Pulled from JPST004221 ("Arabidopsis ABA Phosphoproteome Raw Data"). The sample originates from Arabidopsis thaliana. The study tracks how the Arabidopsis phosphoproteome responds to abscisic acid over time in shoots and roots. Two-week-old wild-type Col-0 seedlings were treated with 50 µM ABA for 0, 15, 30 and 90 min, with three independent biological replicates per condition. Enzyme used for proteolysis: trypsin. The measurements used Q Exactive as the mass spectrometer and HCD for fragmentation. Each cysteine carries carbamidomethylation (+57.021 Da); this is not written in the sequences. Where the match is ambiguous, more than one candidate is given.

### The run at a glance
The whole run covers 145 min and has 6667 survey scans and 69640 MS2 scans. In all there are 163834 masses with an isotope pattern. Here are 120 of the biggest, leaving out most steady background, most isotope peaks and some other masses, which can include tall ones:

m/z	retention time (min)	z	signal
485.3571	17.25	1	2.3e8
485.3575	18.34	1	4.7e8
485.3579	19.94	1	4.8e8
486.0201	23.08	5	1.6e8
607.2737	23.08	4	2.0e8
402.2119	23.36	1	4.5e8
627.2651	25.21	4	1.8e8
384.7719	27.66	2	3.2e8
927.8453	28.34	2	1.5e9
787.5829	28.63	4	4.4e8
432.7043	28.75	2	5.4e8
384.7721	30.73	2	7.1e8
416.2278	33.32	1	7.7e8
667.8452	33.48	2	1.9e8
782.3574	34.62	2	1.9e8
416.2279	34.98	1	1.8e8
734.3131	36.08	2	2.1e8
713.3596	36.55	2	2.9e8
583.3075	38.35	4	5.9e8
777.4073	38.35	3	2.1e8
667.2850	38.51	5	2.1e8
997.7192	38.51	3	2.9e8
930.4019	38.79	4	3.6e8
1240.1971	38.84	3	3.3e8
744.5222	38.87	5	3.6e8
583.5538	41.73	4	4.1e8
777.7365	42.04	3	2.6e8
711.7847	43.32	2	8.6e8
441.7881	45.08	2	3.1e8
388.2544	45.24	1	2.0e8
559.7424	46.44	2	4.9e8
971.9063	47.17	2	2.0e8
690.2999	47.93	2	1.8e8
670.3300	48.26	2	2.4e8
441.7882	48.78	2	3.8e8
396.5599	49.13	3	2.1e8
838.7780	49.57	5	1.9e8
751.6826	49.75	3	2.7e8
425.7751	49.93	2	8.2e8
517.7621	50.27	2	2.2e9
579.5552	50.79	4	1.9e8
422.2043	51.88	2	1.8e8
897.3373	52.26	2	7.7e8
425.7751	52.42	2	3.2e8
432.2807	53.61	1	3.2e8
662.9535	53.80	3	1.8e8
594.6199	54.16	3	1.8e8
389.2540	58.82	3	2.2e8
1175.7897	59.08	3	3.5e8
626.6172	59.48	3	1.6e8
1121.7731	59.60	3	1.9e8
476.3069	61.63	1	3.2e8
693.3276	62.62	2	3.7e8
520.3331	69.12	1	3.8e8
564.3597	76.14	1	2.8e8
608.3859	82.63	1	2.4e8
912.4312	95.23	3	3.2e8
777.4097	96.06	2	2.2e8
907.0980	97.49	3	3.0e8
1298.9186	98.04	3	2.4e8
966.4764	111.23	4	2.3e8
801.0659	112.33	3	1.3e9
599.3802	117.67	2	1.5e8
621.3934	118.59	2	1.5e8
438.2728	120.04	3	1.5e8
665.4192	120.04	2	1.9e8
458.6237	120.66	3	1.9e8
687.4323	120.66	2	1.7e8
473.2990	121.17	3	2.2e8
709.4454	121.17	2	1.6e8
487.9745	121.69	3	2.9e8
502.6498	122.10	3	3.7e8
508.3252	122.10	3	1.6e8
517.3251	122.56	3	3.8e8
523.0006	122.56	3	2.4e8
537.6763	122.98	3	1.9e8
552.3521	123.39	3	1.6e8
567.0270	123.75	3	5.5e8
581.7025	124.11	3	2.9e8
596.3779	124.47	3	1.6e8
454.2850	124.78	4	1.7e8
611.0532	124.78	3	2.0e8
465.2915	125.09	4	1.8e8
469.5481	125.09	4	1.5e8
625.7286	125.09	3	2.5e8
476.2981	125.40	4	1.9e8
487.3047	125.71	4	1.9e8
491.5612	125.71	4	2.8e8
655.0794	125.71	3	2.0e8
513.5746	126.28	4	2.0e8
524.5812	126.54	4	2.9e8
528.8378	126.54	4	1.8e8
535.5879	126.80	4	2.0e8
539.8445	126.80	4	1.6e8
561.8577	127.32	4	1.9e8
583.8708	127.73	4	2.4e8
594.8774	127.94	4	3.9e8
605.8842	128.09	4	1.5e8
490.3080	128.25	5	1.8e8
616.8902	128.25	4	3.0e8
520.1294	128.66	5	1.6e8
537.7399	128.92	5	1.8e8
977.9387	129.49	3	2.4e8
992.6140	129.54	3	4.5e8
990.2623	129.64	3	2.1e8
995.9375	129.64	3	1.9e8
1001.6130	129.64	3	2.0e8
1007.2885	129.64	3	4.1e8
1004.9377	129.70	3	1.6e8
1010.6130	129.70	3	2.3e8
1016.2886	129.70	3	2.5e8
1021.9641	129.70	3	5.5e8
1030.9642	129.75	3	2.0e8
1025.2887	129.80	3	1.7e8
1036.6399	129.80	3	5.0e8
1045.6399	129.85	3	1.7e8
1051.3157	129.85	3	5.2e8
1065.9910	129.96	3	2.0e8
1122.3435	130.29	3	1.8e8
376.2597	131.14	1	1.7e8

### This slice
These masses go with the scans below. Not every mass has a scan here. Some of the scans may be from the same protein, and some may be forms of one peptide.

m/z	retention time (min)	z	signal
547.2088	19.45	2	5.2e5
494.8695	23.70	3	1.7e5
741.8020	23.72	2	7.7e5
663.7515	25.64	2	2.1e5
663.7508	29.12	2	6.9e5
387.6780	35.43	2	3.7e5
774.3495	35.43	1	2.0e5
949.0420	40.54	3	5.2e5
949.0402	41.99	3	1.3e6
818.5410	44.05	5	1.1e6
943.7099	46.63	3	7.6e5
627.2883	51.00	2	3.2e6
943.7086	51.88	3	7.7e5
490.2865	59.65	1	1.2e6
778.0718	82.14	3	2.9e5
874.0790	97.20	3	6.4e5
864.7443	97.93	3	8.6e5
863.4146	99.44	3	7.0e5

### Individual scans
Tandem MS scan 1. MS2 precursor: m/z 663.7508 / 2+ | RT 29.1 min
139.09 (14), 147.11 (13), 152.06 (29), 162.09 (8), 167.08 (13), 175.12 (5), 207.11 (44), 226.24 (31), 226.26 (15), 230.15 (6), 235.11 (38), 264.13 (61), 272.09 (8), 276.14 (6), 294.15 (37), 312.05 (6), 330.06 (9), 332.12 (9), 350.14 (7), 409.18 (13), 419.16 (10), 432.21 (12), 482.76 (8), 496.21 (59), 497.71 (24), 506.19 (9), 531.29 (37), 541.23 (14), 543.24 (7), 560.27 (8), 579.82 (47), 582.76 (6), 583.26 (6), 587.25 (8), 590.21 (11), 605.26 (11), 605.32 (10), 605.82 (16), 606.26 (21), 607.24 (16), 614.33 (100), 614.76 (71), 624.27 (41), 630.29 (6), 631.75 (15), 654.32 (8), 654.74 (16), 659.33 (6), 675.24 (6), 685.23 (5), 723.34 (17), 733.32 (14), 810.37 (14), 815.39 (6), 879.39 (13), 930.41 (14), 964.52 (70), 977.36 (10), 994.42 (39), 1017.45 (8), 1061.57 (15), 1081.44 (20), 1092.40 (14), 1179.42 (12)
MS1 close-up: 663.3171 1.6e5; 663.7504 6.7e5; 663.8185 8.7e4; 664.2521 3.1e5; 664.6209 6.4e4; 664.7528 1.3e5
Peptide matches:
1. FSDS(ph)SVQSDM(ox)K (near certain, 98%)
From: Heat shock 70 kDa protein 1 (HSP70-1, P22953)
Peak assignments: 147.11: y(1), 207.11: a(2), 230.15: y(2)-CH4SO, 235.11: b(2), 276.14: y(2)-H2O, 294.15: y(2), 332.12: b(3)-H2O, 350.14: b(3), 409.18: y(3), 419.16: b(4)-H3PO4, 432.21: y(4)-CH4SO, 496.21: y(4), 497.71: y(9)-H3PO4²⁺, 506.19: b(5)-H3PO4, 541.23: y(10)-H3PO4²⁺, 560.27: y(5)-CH4SO, 590.21: y(10)²⁺, 605.26: b(6)-H3PO4, 606.26: y(5)-H2O, 607.24: y(5)-NH3, 614.76: parent-H3PO4²⁺, 624.27: y(5), 631.75: parent-CH4SO²⁺, 654.74: parent-H2O²⁺, 659.33: y(6)-CH4SO, 685.23: b(6)-H2O, 723.34: y(6), 733.32: b(7)-H3PO4, 810.37: y(7), 879.39: y(8)-H3PO4, 977.36: y(8), 994.42: y(9)-H3PO4, 1081.44: y(10)-H3PO4, 1092.40: y(9), 1179.42: y(10)

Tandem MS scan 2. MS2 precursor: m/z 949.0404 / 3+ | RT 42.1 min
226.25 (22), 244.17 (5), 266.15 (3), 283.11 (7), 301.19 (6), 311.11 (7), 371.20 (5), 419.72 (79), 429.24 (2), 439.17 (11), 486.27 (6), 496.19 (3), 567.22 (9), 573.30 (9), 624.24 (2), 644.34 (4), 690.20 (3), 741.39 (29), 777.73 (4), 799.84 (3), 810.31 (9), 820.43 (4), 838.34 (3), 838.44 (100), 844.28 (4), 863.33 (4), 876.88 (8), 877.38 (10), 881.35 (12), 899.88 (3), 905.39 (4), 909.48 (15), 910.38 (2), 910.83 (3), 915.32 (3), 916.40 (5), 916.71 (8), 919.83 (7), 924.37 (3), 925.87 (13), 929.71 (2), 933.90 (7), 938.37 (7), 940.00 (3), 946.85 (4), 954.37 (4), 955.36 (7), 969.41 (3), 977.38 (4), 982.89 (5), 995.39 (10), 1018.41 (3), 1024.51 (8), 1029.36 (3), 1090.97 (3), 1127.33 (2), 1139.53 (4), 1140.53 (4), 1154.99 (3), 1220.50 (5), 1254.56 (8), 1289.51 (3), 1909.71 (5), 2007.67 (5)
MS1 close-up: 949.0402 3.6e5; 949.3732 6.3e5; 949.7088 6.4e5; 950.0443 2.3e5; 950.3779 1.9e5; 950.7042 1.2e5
Peptide matches:
1. M(ox)YQGAGGEAGGPGAS(ph)GM(ox)DDDAPPASGGAGPK (near certain, 99%)
From: Heat shock 70 kDa protein 1 (HSP70-1, P22953)
Peak assignments: 244.17: y(2), 266.15: int APP, 283.11: a(2), 301.19: y(3), 311.11: b(2), 371.20: y(9)²⁺, 419.72: y(10)²⁺, 429.24: y(5), 439.17: b(3), 486.27: y(6), 496.19: b(4), 567.22: b(5), 573.30: y(7), 624.24: b(6), 644.34: y(8), 741.39: y(9), 799.84: y(18)-H3PO4²⁺, 810.31: b(8), 820.43: y(10)-H2O, 838.44: y(10), 863.33: b(9)-H2O, 876.88: y(20)-H3PO4²⁺, 877.38: y(20)-H3PO4²⁺ M+1, 881.35: b(9), 905.39: y(21)-H3PO4²⁺, 909.48: y(11), 910.38: a(10), 925.87: y(20)²⁺, 933.90: y(22)-H3PO4²⁺, 938.37: b(10), 954.37: y(21)²⁺, 969.41: y(23)-H3PO4²⁺, 977.38: b(11)-H2O, 982.89: y(22)²⁺, 995.39: b(11), 1018.41: y(23)²⁺, 1024.51: y(12), 1090.97: y(26)-H3PO4²⁺, 1139.53: y(13), 1140.53: y(13) M+1, 1154.99: y(28)-H3PO4²⁺, 1220.50: b(14), 1254.56: y(14), 1289.51: b(15)-H3PO4, 1909.71: b(21)-H3PO4, 2007.67: b(21)

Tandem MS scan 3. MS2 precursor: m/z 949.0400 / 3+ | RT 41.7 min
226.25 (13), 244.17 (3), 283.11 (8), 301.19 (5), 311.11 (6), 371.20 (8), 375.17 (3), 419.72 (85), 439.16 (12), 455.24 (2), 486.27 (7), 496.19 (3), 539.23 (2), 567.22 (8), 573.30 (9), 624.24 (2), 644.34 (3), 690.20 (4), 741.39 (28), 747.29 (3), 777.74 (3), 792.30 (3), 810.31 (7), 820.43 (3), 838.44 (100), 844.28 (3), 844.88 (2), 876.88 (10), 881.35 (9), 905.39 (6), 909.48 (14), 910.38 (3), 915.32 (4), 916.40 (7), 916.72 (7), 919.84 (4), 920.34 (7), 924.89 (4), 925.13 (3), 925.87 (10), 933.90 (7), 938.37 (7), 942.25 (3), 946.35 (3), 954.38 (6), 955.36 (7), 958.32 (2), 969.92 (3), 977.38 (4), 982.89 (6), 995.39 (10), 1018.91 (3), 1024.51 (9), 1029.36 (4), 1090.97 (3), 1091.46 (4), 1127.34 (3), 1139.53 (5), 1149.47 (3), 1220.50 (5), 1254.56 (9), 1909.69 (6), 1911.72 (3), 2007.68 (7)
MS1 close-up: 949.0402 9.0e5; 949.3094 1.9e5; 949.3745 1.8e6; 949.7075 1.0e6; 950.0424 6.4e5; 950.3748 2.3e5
The same precursor as scan 2 and at about the same time. Shared peaks include that scan's y(10)²⁺, y(11), y(12), y(13), y(14), y(20)²⁺, y(21)²⁺ and y(22)²⁺.
Peptide matches:
1. M(ox)YQGAGGEAGGPGAS(ph)GM(ox)DDDAPPASGGAGPK (near certain, 99%)
From: Heat shock 70 kDa protein 1 (HSP70-1, P22953)
Peak assignments: 244.17: y(2), 283.11: a(2), 301.19: y(3), 311.11: b(2), 371.20: y(9)²⁺, 375.17: b(3)-CH4SO, 419.72: y(10)²⁺, 439.16: b(3), 455.24: y(11)²⁺, 486.27: y(6), 496.19: b(4), 539.23: a(5), 567.22: b(5), 573.30: y(7), 624.24: b(6), 644.34: y(8), 741.39: y(9), 792.30: b(8)-H2O, 810.31: b(8), 820.43: y(10)-H2O, 838.44: y(10), 876.88: y(20)-H3PO4²⁺, 881.35: b(9), 905.39: y(21)-H3PO4²⁺, 909.48: y(11), 910.38: a(10), 925.87: y(20)²⁺, 933.90: y(22)-H3PO4²⁺, 938.37: b(10), 954.38: y(21)²⁺, 977.38: b(11)-H2O, 982.89: y(22)²⁺, 995.39: b(11), 1024.51: y(12), 1090.97: y(26)-H3PO4²⁺, 1091.46: y(26)-H3PO4²⁺ M+1, 1139.53: y(13), 1149.47: b(13), 1220.50: b(14), 1254.56: y(14), 1909.69: b(21)-H3PO4, 2007.68: b(21)

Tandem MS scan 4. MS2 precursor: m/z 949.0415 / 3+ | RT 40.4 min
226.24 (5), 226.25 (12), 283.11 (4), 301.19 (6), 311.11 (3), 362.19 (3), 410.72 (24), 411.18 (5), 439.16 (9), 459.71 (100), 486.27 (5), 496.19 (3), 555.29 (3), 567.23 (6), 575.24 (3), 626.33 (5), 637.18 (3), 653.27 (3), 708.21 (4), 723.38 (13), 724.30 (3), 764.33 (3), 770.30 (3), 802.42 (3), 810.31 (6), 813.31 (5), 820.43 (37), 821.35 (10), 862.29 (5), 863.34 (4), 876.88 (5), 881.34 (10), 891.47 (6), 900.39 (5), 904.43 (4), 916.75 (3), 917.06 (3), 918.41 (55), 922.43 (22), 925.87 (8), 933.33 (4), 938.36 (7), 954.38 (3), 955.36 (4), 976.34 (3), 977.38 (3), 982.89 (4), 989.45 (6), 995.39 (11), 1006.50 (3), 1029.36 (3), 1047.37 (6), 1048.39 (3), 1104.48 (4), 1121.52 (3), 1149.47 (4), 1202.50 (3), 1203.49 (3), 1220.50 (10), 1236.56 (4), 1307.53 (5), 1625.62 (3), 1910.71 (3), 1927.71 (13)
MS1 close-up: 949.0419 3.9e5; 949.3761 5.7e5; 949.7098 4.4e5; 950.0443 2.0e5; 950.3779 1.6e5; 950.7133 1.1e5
The same precursor as scan 2, but 2 min earlier. A modification may sit on another residue here, which would move the fragments between the two sites. The peaks in common include scan 2's b(10), b(11), b(14), y(3), y(6), y(20)²⁺, y(21)²⁺ and y(22)²⁺.
Peptide matches:
1. M(ox)YQGAGGEAGGPGASGM(ox)DDDAPPAS(ph)GGAGPK (near certain, 99%)
From: Heat shock 70 kDa protein 1 (HSP70-1, P22953)
Peak assignments: 283.11: a(2), 301.19: y(3), 311.11: b(2), 362.19: y(9)-H3PO4²⁺, 410.72: y(10)-H3PO4²⁺, 411.18: y(9)²⁺, 439.16: b(3), 459.71: y(10)²⁺, 486.27: y(6), 496.19: b(4), 555.29: y(7)-H3PO4, 567.23: b(5), 626.33: y(8)-H3PO4, 653.27: y(7), 723.38: y(9)-H3PO4, 724.30: y(8), 764.33: y(17)-H3PO4²⁺, 810.31: b(8), 813.31: y(17)²⁺, 820.43: y(10)-H3PO4, 821.35: y(9), 863.34: b(9)-H2O, 876.88: y(20)-H3PO4²⁺, 881.34: b(9), 891.47: y(11)-H3PO4, 900.39: y(10)-H2O, 918.41: y(10), 925.87: y(20)²⁺, 938.36: b(10), 954.38: y(21)²⁺, 977.38: b(11)-H2O, 982.89: y(22)²⁺, 989.45: y(11), 995.39: b(11), 1006.50: y(12)-H3PO4, 1104.48: y(12), 1121.52: y(13)-H3PO4, 1149.47: b(13), 1202.50: b(14)-H2O, 1203.49: b(14)-H2O M+1, 1220.50: b(14), 1236.56: y(14)-H3PO4, 1307.53: b(15), 1625.62: y(17), 1927.71: b(21)

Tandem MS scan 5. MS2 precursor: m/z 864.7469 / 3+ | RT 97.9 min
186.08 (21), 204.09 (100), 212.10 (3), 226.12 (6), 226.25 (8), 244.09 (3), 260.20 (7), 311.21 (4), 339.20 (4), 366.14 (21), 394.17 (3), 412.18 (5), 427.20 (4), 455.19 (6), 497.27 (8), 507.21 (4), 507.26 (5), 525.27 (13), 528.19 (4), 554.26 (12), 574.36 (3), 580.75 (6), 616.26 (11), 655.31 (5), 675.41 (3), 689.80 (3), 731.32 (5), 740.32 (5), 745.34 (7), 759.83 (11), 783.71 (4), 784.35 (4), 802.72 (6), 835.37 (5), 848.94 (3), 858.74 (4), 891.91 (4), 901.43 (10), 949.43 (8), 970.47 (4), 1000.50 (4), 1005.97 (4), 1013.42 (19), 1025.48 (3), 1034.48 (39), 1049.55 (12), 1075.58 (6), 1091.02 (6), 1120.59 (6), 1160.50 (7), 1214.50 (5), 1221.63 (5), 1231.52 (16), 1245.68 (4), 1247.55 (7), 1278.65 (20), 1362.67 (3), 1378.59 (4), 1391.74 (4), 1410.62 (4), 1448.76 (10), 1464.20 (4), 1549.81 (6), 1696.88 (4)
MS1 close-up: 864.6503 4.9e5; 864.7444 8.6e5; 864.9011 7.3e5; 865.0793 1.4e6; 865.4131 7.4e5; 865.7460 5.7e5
Peptide matches:
1. GEGPAIGIDLGTTYSCVGVW(kyn)QHDR (very likely, 85%)
From: Heat shock 70 kDa protein 1 (HSP70-1, P22953) (or a close relative)
Peak assignments: 226.12: int GPA, 244.09: b(3), 339.20: int GPAI, 394.17: b(5)-H2O, 412.18: b(5), 427.20: y(3), 497.27: a(6), 507.26: b(6)-H2O, 525.27: b(6), 745.34: y(5), 783.71: y(21)³⁺, 802.72: y(22)³⁺, 835.37: y(14)²⁺, 858.74: parent-H2O³⁺, 891.91: y(15)²⁺, 901.43: y(7), 949.43: y(16)²⁺, 1000.50: y(8), 1005.97: y(17)²⁺, 1025.48: y(18)-H2O²⁺, 1034.48: y(18)²⁺, 1091.02: y(19)²⁺, 1247.55: y(10), 1410.62: y(11)

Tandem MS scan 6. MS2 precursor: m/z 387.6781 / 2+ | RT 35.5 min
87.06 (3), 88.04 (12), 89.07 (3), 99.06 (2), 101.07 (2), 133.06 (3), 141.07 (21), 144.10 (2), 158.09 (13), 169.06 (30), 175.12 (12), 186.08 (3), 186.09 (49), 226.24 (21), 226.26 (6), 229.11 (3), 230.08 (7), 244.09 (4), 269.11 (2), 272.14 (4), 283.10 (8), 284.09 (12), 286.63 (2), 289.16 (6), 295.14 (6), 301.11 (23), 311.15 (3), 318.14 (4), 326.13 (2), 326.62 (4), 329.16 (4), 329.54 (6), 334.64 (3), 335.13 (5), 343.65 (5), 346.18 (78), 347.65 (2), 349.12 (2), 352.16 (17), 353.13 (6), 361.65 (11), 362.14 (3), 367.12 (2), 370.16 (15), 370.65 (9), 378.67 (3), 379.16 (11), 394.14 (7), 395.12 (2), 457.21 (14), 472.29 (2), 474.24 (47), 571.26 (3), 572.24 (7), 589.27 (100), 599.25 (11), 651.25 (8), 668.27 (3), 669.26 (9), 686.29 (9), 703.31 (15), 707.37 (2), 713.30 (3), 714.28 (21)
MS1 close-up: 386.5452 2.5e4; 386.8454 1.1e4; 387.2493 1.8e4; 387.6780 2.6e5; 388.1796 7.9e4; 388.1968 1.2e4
Peptide matches:
1. ANDQGNR (near certain, 99%)
From: Heat shock 70 kDa protein 1 (HSP70-1, P22953) (or a close relative)
Peak assignments: 87.06: imm N, 88.04: imm D, 101.07: imm Q, 158.09: a(2), 169.06: b(2)-NH3, 175.12: y(1), 186.09: b(2), 229.11: y(4)-NH3²⁺, 230.08: int ND, 244.09: int DQ, 272.14: y(2)-NH3, 283.10: b(3)-H2O, 284.09: b(3)-NH3, 286.63: y(5)-NH3²⁺, 289.16: y(2), 295.14: y(5)²⁺, 301.11: b(3), 329.16: y(3)-NH3, 343.65: y(6)-NH3²⁺, 346.18: y(3), 352.16: y(6)²⁺, 378.67: parent-H2O²⁺, 379.16: parent-NH3²⁺, 457.21: y(4)-NH3, 474.24: y(4), 571.26: y(5)-H2O, 572.24: y(5)-NH3, 589.27: y(5), 686.29: y(6)-NH3, 703.31: y(6)

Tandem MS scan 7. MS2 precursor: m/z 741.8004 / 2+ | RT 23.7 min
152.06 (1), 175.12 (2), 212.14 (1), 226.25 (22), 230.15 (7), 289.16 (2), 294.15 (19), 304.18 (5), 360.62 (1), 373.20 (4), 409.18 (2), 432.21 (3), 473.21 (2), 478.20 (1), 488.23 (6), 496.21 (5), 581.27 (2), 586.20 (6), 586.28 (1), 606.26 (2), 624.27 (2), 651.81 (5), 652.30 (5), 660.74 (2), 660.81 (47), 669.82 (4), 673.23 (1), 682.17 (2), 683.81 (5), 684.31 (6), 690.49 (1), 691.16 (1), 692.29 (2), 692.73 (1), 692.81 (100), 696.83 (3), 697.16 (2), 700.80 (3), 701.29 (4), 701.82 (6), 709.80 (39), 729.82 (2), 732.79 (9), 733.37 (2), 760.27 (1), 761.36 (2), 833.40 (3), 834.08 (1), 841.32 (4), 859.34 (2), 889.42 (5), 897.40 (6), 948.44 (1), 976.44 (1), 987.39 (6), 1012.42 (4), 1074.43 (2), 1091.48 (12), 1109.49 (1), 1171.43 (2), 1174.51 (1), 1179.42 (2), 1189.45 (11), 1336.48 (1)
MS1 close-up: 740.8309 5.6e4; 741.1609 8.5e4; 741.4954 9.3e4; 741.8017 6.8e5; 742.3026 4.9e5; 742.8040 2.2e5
Relative to scan 1, this peptide measures about 156.10 Da heavier. Shared peaks include that scan's y(2), y(3), y(4), y(5) and y(10).
Peptide matches:
1. RFS(ph)DSSVQSDM(ox)K (near certain, 99%)
From: Heat shock 70 kDa protein 1 (HSP70-1, P22953)
Peak assignments: 230.15: y(2)-CH4SO, 294.15: y(2), 304.18: b(2), 373.20: b(3)-H3PO4, 409.18: y(3), 432.21: y(4)-CH4SO, 478.20: y(4)-H2O, 488.23: b(4)-H3PO4, 496.21: y(4), 586.20: b(4), 606.26: y(5)-H2O, 624.27: y(5), 673.23: b(5), 692.81: parent-H3PO4²⁺, 709.80: parent-CH4SO²⁺, 732.79: parent-H2O²⁺, 760.27: b(6), 761.36: b(7)-H3PO4, 833.40: y(8)-CH4SO, 841.32: b(7)-H2O, 859.34: b(7), 889.42: b(8)-H3PO4, 897.40: y(8), 976.44: b(9)-H3PO4, 987.39: b(8), 1012.42: y(9), 1074.43: b(9), 1091.48: b(10)-H3PO4, 1179.42: y(10), 1189.45: b(10), 1336.48: b(11)

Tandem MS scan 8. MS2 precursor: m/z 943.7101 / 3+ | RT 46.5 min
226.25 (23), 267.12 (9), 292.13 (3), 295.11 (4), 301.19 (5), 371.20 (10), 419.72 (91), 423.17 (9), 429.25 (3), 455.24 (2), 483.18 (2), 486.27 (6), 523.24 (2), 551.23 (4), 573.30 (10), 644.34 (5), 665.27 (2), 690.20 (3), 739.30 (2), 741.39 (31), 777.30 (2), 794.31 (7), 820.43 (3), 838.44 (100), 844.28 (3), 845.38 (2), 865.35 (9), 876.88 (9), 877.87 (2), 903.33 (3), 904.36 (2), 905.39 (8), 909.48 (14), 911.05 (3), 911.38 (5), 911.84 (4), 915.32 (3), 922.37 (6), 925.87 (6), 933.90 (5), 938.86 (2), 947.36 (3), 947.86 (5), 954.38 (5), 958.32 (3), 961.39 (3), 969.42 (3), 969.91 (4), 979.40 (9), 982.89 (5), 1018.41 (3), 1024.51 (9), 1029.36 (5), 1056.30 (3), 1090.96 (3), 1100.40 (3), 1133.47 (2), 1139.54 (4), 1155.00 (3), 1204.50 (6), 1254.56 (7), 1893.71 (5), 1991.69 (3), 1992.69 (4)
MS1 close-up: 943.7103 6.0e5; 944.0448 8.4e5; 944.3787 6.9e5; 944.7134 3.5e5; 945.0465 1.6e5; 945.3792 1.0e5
Relative to scan 3, the neutral mass is about 15.99 Da lighter. Recurring here: scan 3's y(11), y(11)²⁺, y(12), y(13), y(14), y(20)²⁺, y(21)²⁺ and y(22)²⁺. Shifted by that mass: scan 3's b(2) to 295.11, b(3) to 423.17, b(5) to 551.23, b(8) to 794.31, b(9) to 865.35.
Peptide matches:
1. MYQGAGGEAGGPGAS(ph)GM(ox)DDDAPPASGGAGPK (near certain, 99%)
From: Heat shock 70 kDa protein 1 (HSP70-1, P22953)
Peak assignments: 267.12: a(2), 292.13: int YQ, 295.11: b(2), 301.19: y(3), 371.20: y(9)²⁺, 419.72: y(10)²⁺, 423.17: b(3), 429.25: y(5), 455.24: y(11)²⁺, 486.27: y(6), 523.24: a(5), 551.23: b(5), 573.30: y(7), 644.34: y(8), 665.27: b(7), 741.39: y(9), 794.31: b(8), 820.43: y(10)-H2O, 838.44: y(10), 865.35: b(9), 876.88: y(20)-H3PO4²⁺, 904.36: b(10)-H2O, 905.39: y(21)-H3PO4²⁺, 909.48: y(11), 911.05: parent-H3PO4³⁺, 911.38: parent-H3PO4³⁺ M+1, 922.37: b(10), 925.87: y(20)²⁺, 933.90: y(22)-H3PO4²⁺, 954.38: y(21)²⁺, 961.39: b(11)-H2O, 969.42: y(23)-H3PO4²⁺, 979.40: b(11), 982.89: y(22)²⁺, 1018.41: y(23)²⁺, 1024.51: y(12), 1090.96: y(26)-H3PO4²⁺, 1133.47: b(13), 1139.54: y(13), 1155.00: y(28)-H3PO4²⁺, 1204.50: b(14), 1254.56: y(14), 1893.71: b(21)-H3PO4, 1991.69: b(21), 1992.69: b(21) M+1

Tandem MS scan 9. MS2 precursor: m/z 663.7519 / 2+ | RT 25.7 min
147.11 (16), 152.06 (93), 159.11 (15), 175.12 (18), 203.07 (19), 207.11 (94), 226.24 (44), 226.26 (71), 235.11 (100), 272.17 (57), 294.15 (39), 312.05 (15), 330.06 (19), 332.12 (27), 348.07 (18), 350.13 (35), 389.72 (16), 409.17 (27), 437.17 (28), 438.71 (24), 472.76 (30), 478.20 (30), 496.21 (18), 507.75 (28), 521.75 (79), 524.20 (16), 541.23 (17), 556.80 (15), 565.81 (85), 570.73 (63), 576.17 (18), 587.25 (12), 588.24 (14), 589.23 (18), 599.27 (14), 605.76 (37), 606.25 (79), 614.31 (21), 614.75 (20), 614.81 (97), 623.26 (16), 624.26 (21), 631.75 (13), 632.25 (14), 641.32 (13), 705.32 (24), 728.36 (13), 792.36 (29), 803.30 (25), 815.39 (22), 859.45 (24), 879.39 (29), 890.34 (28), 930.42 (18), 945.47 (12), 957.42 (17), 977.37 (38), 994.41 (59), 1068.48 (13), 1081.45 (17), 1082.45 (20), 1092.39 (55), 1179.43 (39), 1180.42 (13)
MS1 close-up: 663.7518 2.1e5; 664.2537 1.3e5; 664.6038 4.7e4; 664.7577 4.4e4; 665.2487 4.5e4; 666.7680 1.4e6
Same precursor as scan 1, but 3 min earlier. A modification may sit on another residue here, which would move the fragments between the two sites. Shared peaks include that scan's b(2), b(3), y(1), y(2), y(3), y(8), y(9) and y(10).
Peptide matches:
1. FSDSSVQS(ph)DM(ox)K (near certain, 99%)
From: Heat shock 70 kDa protein 1 (HSP70-1, P22953)
Peak assignments: 147.11: y(1), 203.07: int SD, 207.11: a(2), 235.11: b(2), 294.15: y(2), 332.12: b(3)-H2O, 350.13: b(3), 409.17: y(3), 437.17: b(4), 478.20: y(4)-H3PO4, 496.21: a(5), 524.20: b(5), 541.23: y(10)-H3PO4²⁺, 576.17: y(4), 606.25: y(5)-H3PO4, 631.75: parent-CH4SO²⁺, 632.25: parent-CH4SO²⁺ M+1, 705.32: y(6)-H3PO4, 792.36: y(7)-H3PO4, 803.30: y(6), 879.39: y(8)-H3PO4, 890.34: y(7), 977.37: y(8), 994.41: y(9)-H3PO4, 1081.45: y(10)-H3PO4, 1082.45: y(10)-H3PO4 M+1, 1092.39: y(9), 1179.43: y(10)

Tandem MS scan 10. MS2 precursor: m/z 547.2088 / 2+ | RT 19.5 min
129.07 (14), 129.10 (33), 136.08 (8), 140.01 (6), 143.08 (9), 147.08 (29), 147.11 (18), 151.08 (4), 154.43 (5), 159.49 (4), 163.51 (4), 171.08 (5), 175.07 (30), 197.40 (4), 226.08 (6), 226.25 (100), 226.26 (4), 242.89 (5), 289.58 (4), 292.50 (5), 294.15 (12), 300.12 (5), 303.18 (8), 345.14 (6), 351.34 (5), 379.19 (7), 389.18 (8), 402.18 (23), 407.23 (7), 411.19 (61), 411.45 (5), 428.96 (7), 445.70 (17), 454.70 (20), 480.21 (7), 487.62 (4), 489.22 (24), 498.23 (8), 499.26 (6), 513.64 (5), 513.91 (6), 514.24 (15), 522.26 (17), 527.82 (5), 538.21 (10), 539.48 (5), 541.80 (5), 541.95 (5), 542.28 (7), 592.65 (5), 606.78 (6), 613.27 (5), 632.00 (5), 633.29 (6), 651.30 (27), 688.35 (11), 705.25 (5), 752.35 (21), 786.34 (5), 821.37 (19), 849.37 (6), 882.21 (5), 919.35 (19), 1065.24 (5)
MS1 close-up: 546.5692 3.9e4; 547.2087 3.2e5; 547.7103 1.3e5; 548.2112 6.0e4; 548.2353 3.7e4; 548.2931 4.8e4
Peptide matches:
1. SSS(ph)TEDLM(ox)K (near certain, 98%)
From: 18S pre-ribosomal assembly protein gar2-like protein (C24_LOCUS7296, A0A5S9WX87)
Peak assignments: 129.10: y(1)-H2O, 147.08: a(2), 147.11: y(1), 175.07: b(2), 294.15: y(2), 345.14: b(4)-H3PO4, 407.23: y(3), 411.19: y(7)-H3PO4²⁺, 454.70: y(8)-H3PO4²⁺, 522.26: y(4), 538.21: parent-H2O²⁺, 633.29: y(5)-H2O, 651.30: y(5), 688.35: y(6)-CH4SO, 752.35: y(6), 821.37: y(7)-H3PO4, 919.35: y(7)

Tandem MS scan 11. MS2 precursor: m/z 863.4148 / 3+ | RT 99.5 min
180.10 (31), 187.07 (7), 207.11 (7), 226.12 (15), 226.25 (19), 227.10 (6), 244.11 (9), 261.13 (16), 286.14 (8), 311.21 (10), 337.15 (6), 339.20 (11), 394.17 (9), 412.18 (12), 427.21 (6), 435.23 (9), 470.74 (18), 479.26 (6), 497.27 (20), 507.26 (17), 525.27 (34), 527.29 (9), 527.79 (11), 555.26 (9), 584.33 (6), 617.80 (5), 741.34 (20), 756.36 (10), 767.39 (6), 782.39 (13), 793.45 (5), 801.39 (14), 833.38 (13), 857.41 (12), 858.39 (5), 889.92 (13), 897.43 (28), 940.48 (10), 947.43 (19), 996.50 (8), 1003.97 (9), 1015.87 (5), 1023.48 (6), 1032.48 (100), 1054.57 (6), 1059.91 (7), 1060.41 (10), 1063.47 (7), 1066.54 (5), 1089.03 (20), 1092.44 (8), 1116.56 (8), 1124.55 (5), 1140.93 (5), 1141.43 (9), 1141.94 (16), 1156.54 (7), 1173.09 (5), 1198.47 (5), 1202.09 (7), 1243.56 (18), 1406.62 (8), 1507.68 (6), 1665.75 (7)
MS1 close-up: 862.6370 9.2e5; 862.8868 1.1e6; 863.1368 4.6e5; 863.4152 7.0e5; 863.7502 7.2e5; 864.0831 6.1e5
Compared with scan 5, this peptide measures about 4.00 Da lighter. Shared peaks include scan 5's b(5), b(6) and y(3). Moved by the same mass: that scan's y(5) to 741.34, y(7) to 897.43, y(8) to 996.50, y(10) to 1243.56, y(11) to 1406.62.
Peptide matches:
1. GEGPAIGIDLGTTYSCVGVWQHDR (near certain, 99%)
From: Heat shock 70 kDa protein 1 (HSP70-1, P22953) (or a close relative)
Peak assignments: 187.07: b(2), 226.12: int GPA, 286.14: int GID, 339.20: int GPAI, 394.17: b(5)-H2O, 412.18: b(5), 427.21: y(3), 497.27: a(6), 507.26: b(6)-H2O, 525.27: b(6), 555.26: y(4), 741.34: y(5), 782.39: y(21)³⁺, 801.39: y(22)³⁺, 833.38: y(14)²⁺, 857.41: parent-H2O³⁺, 889.92: y(15)²⁺, 897.43: y(7), 947.43: y(16)²⁺, 996.50: y(8), 1003.97: y(17)²⁺, 1023.48: y(18)-H2O²⁺, 1032.48: y(18)²⁺, 1089.03: y(19)²⁺, 1124.55: y(20)²⁺, 1156.54: y(9), 1243.56: y(10), 1406.62: y(11), 1507.68: y(12), 1665.75: y(14)

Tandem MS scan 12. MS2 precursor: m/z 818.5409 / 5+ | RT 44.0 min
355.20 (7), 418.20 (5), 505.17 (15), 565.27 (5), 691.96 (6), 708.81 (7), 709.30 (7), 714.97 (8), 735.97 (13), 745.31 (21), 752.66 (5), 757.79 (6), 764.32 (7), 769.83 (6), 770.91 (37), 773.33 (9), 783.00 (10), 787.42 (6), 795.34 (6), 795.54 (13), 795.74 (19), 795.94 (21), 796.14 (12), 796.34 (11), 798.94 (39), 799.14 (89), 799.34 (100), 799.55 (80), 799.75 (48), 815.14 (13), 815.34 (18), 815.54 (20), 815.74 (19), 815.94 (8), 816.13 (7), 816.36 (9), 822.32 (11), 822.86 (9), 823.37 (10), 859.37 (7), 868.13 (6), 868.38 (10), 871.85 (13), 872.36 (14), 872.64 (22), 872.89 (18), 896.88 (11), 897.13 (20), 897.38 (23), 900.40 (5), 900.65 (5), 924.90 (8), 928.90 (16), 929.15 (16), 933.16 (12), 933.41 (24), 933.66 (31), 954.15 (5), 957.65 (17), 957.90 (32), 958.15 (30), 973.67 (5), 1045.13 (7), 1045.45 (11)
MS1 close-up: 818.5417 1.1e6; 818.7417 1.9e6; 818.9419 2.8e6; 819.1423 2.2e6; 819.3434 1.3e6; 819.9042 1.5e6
Peptide matches:
1. TCNEPEKPETENHHQQNCLVENSYEDDKFS(ph)SSR (long shot, 35%)
2. TCNEPEKPETENHHQQNCLVENSYEDDKFSS(ph)SR (long shot, 25%)
3. TCNEPEKPETENHHQQNCLVENSYEDDKFSSS(ph)R (long shot, 25%)
From: 18S pre-ribosomal assembly protein gar2-like protein (C24_LOCUS7296, A0A5S9WX87)
Peak assignments (top candidate): 418.20: y(4)-H3PO4, 505.17: b(4), 565.27: y(5)-H3PO4, 691.96: b(17)³⁺, 708.81: y(12)-H3PO4²⁺, 709.30: y(12)-H3PO4²⁺ M+1, 745.31: b(18)³⁺, 757.79: y(12)²⁺, 773.33: y(6)-H2O, 783.00: b(19)³⁺, 798.94: parent-H3PO4⁵⁺, 799.14: parent-H3PO4⁵⁺ M+1, 799.34: parent-H3PO4⁵⁺ M+2, 799.55: parent-H3PO4⁵⁺ M+3, 815.14: parent-NH3⁵⁺, 815.34: parent-NH3⁵⁺ M+1, 815.54: parent-NH3⁵⁺ M+2, 815.74: parent-NH3⁵⁺ M+3, 822.32: y(13)²⁺, 822.86: y(14)-H3PO4²⁺, 859.37: b(7), 871.85: y(14)²⁺

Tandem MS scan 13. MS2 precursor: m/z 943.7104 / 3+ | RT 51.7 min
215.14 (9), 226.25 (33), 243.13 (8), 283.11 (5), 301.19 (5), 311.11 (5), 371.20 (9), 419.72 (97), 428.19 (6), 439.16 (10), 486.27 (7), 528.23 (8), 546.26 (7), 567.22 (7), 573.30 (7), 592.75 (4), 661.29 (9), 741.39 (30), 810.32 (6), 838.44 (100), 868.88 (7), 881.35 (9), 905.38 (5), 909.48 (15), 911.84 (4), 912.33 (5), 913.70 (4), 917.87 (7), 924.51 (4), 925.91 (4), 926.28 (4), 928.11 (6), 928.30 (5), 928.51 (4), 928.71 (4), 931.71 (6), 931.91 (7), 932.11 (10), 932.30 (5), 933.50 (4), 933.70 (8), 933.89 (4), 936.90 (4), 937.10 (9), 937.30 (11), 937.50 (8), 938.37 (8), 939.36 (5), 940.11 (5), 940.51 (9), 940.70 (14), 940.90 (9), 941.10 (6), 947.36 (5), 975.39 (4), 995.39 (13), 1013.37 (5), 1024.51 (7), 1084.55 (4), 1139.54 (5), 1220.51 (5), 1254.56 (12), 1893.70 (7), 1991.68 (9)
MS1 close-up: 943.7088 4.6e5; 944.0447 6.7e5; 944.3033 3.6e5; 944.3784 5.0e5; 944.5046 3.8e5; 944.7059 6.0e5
Same precursor as scan 8, but 5 min later. A modification may sit on another residue here, which would move the fragments between the two sites. The peaks in common include scan 8's y(9), y(9)²⁺, y(10), y(10)²⁺, y(11), y(12), y(13) and y(14).
Peptide matches:
1. M(ox)YQGAGGEAGGPGAS(ph)GMDDDAPPASGGAGPK (near certain, 99%)
From: Heat shock 70 kDa protein 1 (HSP70-1, P22953)
Peak assignments: 283.11: a(2), 301.19: y(3), 311.11: b(2), 371.20: y(9)²⁺, 419.72: y(10)²⁺, 439.16: b(3), 486.27: y(6), 567.22: b(5), 573.30: y(7), 741.39: y(9), 810.32: b(8), 838.44: y(10), 868.88: y(20)-H3PO4²⁺, 881.35: b(9), 909.48: y(11), 917.87: y(20)²⁺, 925.91: y(22)-H3PO4²⁺, 938.37: b(10), 995.39: b(11), 1024.51: y(12), 1139.54: y(13), 1220.51: b(14), 1254.56: y(14), 1893.70: b(21)-H3PO4, 1991.68: b(21)

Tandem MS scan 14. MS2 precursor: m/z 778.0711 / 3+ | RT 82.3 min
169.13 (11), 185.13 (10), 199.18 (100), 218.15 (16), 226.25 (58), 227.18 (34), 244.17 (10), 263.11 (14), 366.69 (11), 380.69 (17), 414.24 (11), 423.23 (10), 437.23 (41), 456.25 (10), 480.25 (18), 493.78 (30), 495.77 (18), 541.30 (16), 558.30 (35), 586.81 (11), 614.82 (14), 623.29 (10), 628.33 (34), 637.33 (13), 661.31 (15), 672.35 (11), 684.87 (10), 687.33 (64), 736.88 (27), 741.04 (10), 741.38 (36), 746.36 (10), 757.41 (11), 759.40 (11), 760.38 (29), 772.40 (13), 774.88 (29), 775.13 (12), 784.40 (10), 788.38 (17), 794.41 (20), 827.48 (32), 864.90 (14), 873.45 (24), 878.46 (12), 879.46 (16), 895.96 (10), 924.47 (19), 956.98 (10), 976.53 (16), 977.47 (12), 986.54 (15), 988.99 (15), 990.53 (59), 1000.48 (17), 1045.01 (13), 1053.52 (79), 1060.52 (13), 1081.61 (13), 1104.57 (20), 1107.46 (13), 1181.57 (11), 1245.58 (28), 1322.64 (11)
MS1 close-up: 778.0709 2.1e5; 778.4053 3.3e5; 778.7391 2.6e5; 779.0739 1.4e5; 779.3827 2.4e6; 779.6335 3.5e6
Peptide matches:
1. LIGDAAKNQVAM(ox)NPVNTVFDAK (very likely, 90%)
From: Heat shock 70 kDa protein 1 (HSP70-1, P22953) (or a close relative)
Peak assignments: 199.18: a(2), 218.15: y(2), 227.18: b(2), 456.25: b(9)²⁺, 480.25: y(4), 495.77: y(9)²⁺, 541.30: b(6), 614.82: b(12)²⁺, 772.40: parent-NH3³⁺, 794.41: y(7), 990.53: y(9), 1045.01: y(20)-NH3²⁺, 1053.52: y(20)²⁺, 1081.61: b(11), 1104.57: y(10), 1322.64: y(12)

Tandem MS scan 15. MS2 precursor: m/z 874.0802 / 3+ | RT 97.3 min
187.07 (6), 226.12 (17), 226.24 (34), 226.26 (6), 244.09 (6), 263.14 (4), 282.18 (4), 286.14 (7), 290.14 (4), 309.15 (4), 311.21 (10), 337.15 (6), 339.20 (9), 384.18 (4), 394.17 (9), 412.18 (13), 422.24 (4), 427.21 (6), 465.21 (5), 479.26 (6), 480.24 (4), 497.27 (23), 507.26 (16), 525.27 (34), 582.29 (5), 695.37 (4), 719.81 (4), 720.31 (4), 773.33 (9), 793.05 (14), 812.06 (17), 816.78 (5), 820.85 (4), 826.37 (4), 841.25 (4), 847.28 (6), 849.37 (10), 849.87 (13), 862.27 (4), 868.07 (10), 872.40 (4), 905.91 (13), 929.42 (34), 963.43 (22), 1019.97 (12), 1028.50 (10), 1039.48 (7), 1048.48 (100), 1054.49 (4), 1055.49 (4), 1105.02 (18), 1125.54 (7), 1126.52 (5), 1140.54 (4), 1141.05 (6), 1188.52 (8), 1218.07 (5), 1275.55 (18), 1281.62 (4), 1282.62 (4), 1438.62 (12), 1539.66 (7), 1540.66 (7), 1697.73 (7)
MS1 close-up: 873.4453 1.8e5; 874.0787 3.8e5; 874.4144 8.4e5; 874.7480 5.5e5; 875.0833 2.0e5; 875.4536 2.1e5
Against scan 11, this peptide measures about 32.00 Da heavier. Shared peaks include scan 11's b(2), b(5), b(6) and y(3). Moved by the same mass: that scan's y(5) to 773.33, y(7) to 929.42, y(8) to 1028.50, y(9) to 1188.52, y(10) to 1275.55.
Peptide matches:
1. GEGPAIGIDLGTTYSCVGVW(diox)QHDR (very likely, 90%)
From: Heat shock 70 kDa protein 1 (HSP70-1, P22953) (or a close relative)
Peak assignments: 187.07: b(2), 226.12: int GPA, 244.09: b(3), 282.18: int PAI, 286.14: int GID, 290.14: y(2), 339.20: int GPAI, 384.18: a(5), 394.17: b(5)-H2O, 412.18: b(5), 427.21: y(3), 465.21: y(7)²⁺, 497.27: a(6), 507.26: b(6)-H2O, 525.27: b(6), 582.29: b(7), 695.37: b(8), 719.81: y(11)²⁺, 720.31: y(11)²⁺ M+1, 773.33: y(5), 793.05: y(21)³⁺, 812.06: y(22)³⁺, 820.85: y(13)²⁺, 849.37: y(14)²⁺, 849.87: y(14)²⁺ M+1, 868.07: parent-H2O³⁺, 872.40: y(6), 905.91: y(15)²⁺, 929.42: y(7), 963.43: y(16)²⁺, 1019.97: y(17)²⁺, 1028.50: y(8), 1039.48: y(18)-H2O²⁺, 1048.48: y(18)²⁺, 1105.02: y(19)²⁺, 1140.54: y(20)²⁺, 1141.05: y(20)²⁺ M+1, 1188.52: y(9), 1275.55: y(10), 1438.62: y(11), 1539.66: y(12), 1540.66: y(12) M+1, 1697.73: y(14)

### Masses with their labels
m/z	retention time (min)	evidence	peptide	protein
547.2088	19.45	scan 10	SSS(ph)TEDLM(ox)K	18S pre-ribosomal assembly protein gar2-like protein (A0A5S9WX87)
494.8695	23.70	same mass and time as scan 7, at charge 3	RFS(ph)DSSVQSDM(ox)K	HSP70-1
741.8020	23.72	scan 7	RFS(ph)DSSVQSDM(ox)K	HSP70-1
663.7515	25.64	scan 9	FSDSSVQS(ph)DM(ox)K	HSP70-1
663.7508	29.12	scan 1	FSDS(ph)SVQSDM(ox)K	HSP70-1
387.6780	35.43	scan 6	ANDQGNR	HSP70-1 (or a close relative)
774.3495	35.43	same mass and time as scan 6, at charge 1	ANDQGNR	HSP70-1 (or a close relative)
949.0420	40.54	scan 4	M(ox)YQGAGGEAGGPGASGM(ox)DDDAPPAS(ph)GGAGPK	HSP70-1
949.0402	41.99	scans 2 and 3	M(ox)YQGAGGEAGGPGAS(ph)GM(ox)DDDAPPASGGAGPK	HSP70-1
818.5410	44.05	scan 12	TCNEPEKPETENHHQQNCLVENSYEDDKFS(ph)SSR (site uncertain)	18S pre-ribosomal assembly protein gar2-like protein (A0A5S9WX87)
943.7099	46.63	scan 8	MYQGAGGEAGGPGAS(ph)GM(ox)DDDAPPASGGAGPK	HSP70-1
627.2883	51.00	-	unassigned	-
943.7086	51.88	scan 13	M(ox)YQGAGGEAGGPGAS(ph)GMDDDAPPASGGAGPK	HSP70-1
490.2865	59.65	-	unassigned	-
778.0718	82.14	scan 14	LIGDAAKNQVAM(ox)NPVNTVFDAK	HSP70-1 (or a close relative)
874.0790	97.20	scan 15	GEGPAIGIDLGTTYSCVGVW(diox)QHDR	HSP70-1 (or a close relative)
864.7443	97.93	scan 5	GEGPAIGIDLGTTYSCVGVW(kyn)QHDR	HSP70-1 (or a close relative)
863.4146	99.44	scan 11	GEGPAIGIDLGTTYSCVGVWQHDR	HSP70-1 (or a close relative)

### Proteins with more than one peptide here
- Scans 1, 2, 3, 4, 5, 6, 7, 8, 9, 11, 13, 14 and 15: 6 peptides of Heat shock 70 kDa protein 1 (HSP70-1, P22953). These scans cover residues 5-28, 33-39, 53-74, 80-91 and 616-646 of its 651 residues. 3 of the peptides could also come from a close relative.
- Scans 10 and 12: 2 peptides of 18S pre-ribosomal assembly protein gar2-like protein (C24_LOCUS7296, A0A5S9WX87). These scans cover residues 140-148 and 325-357 of its 439 residues.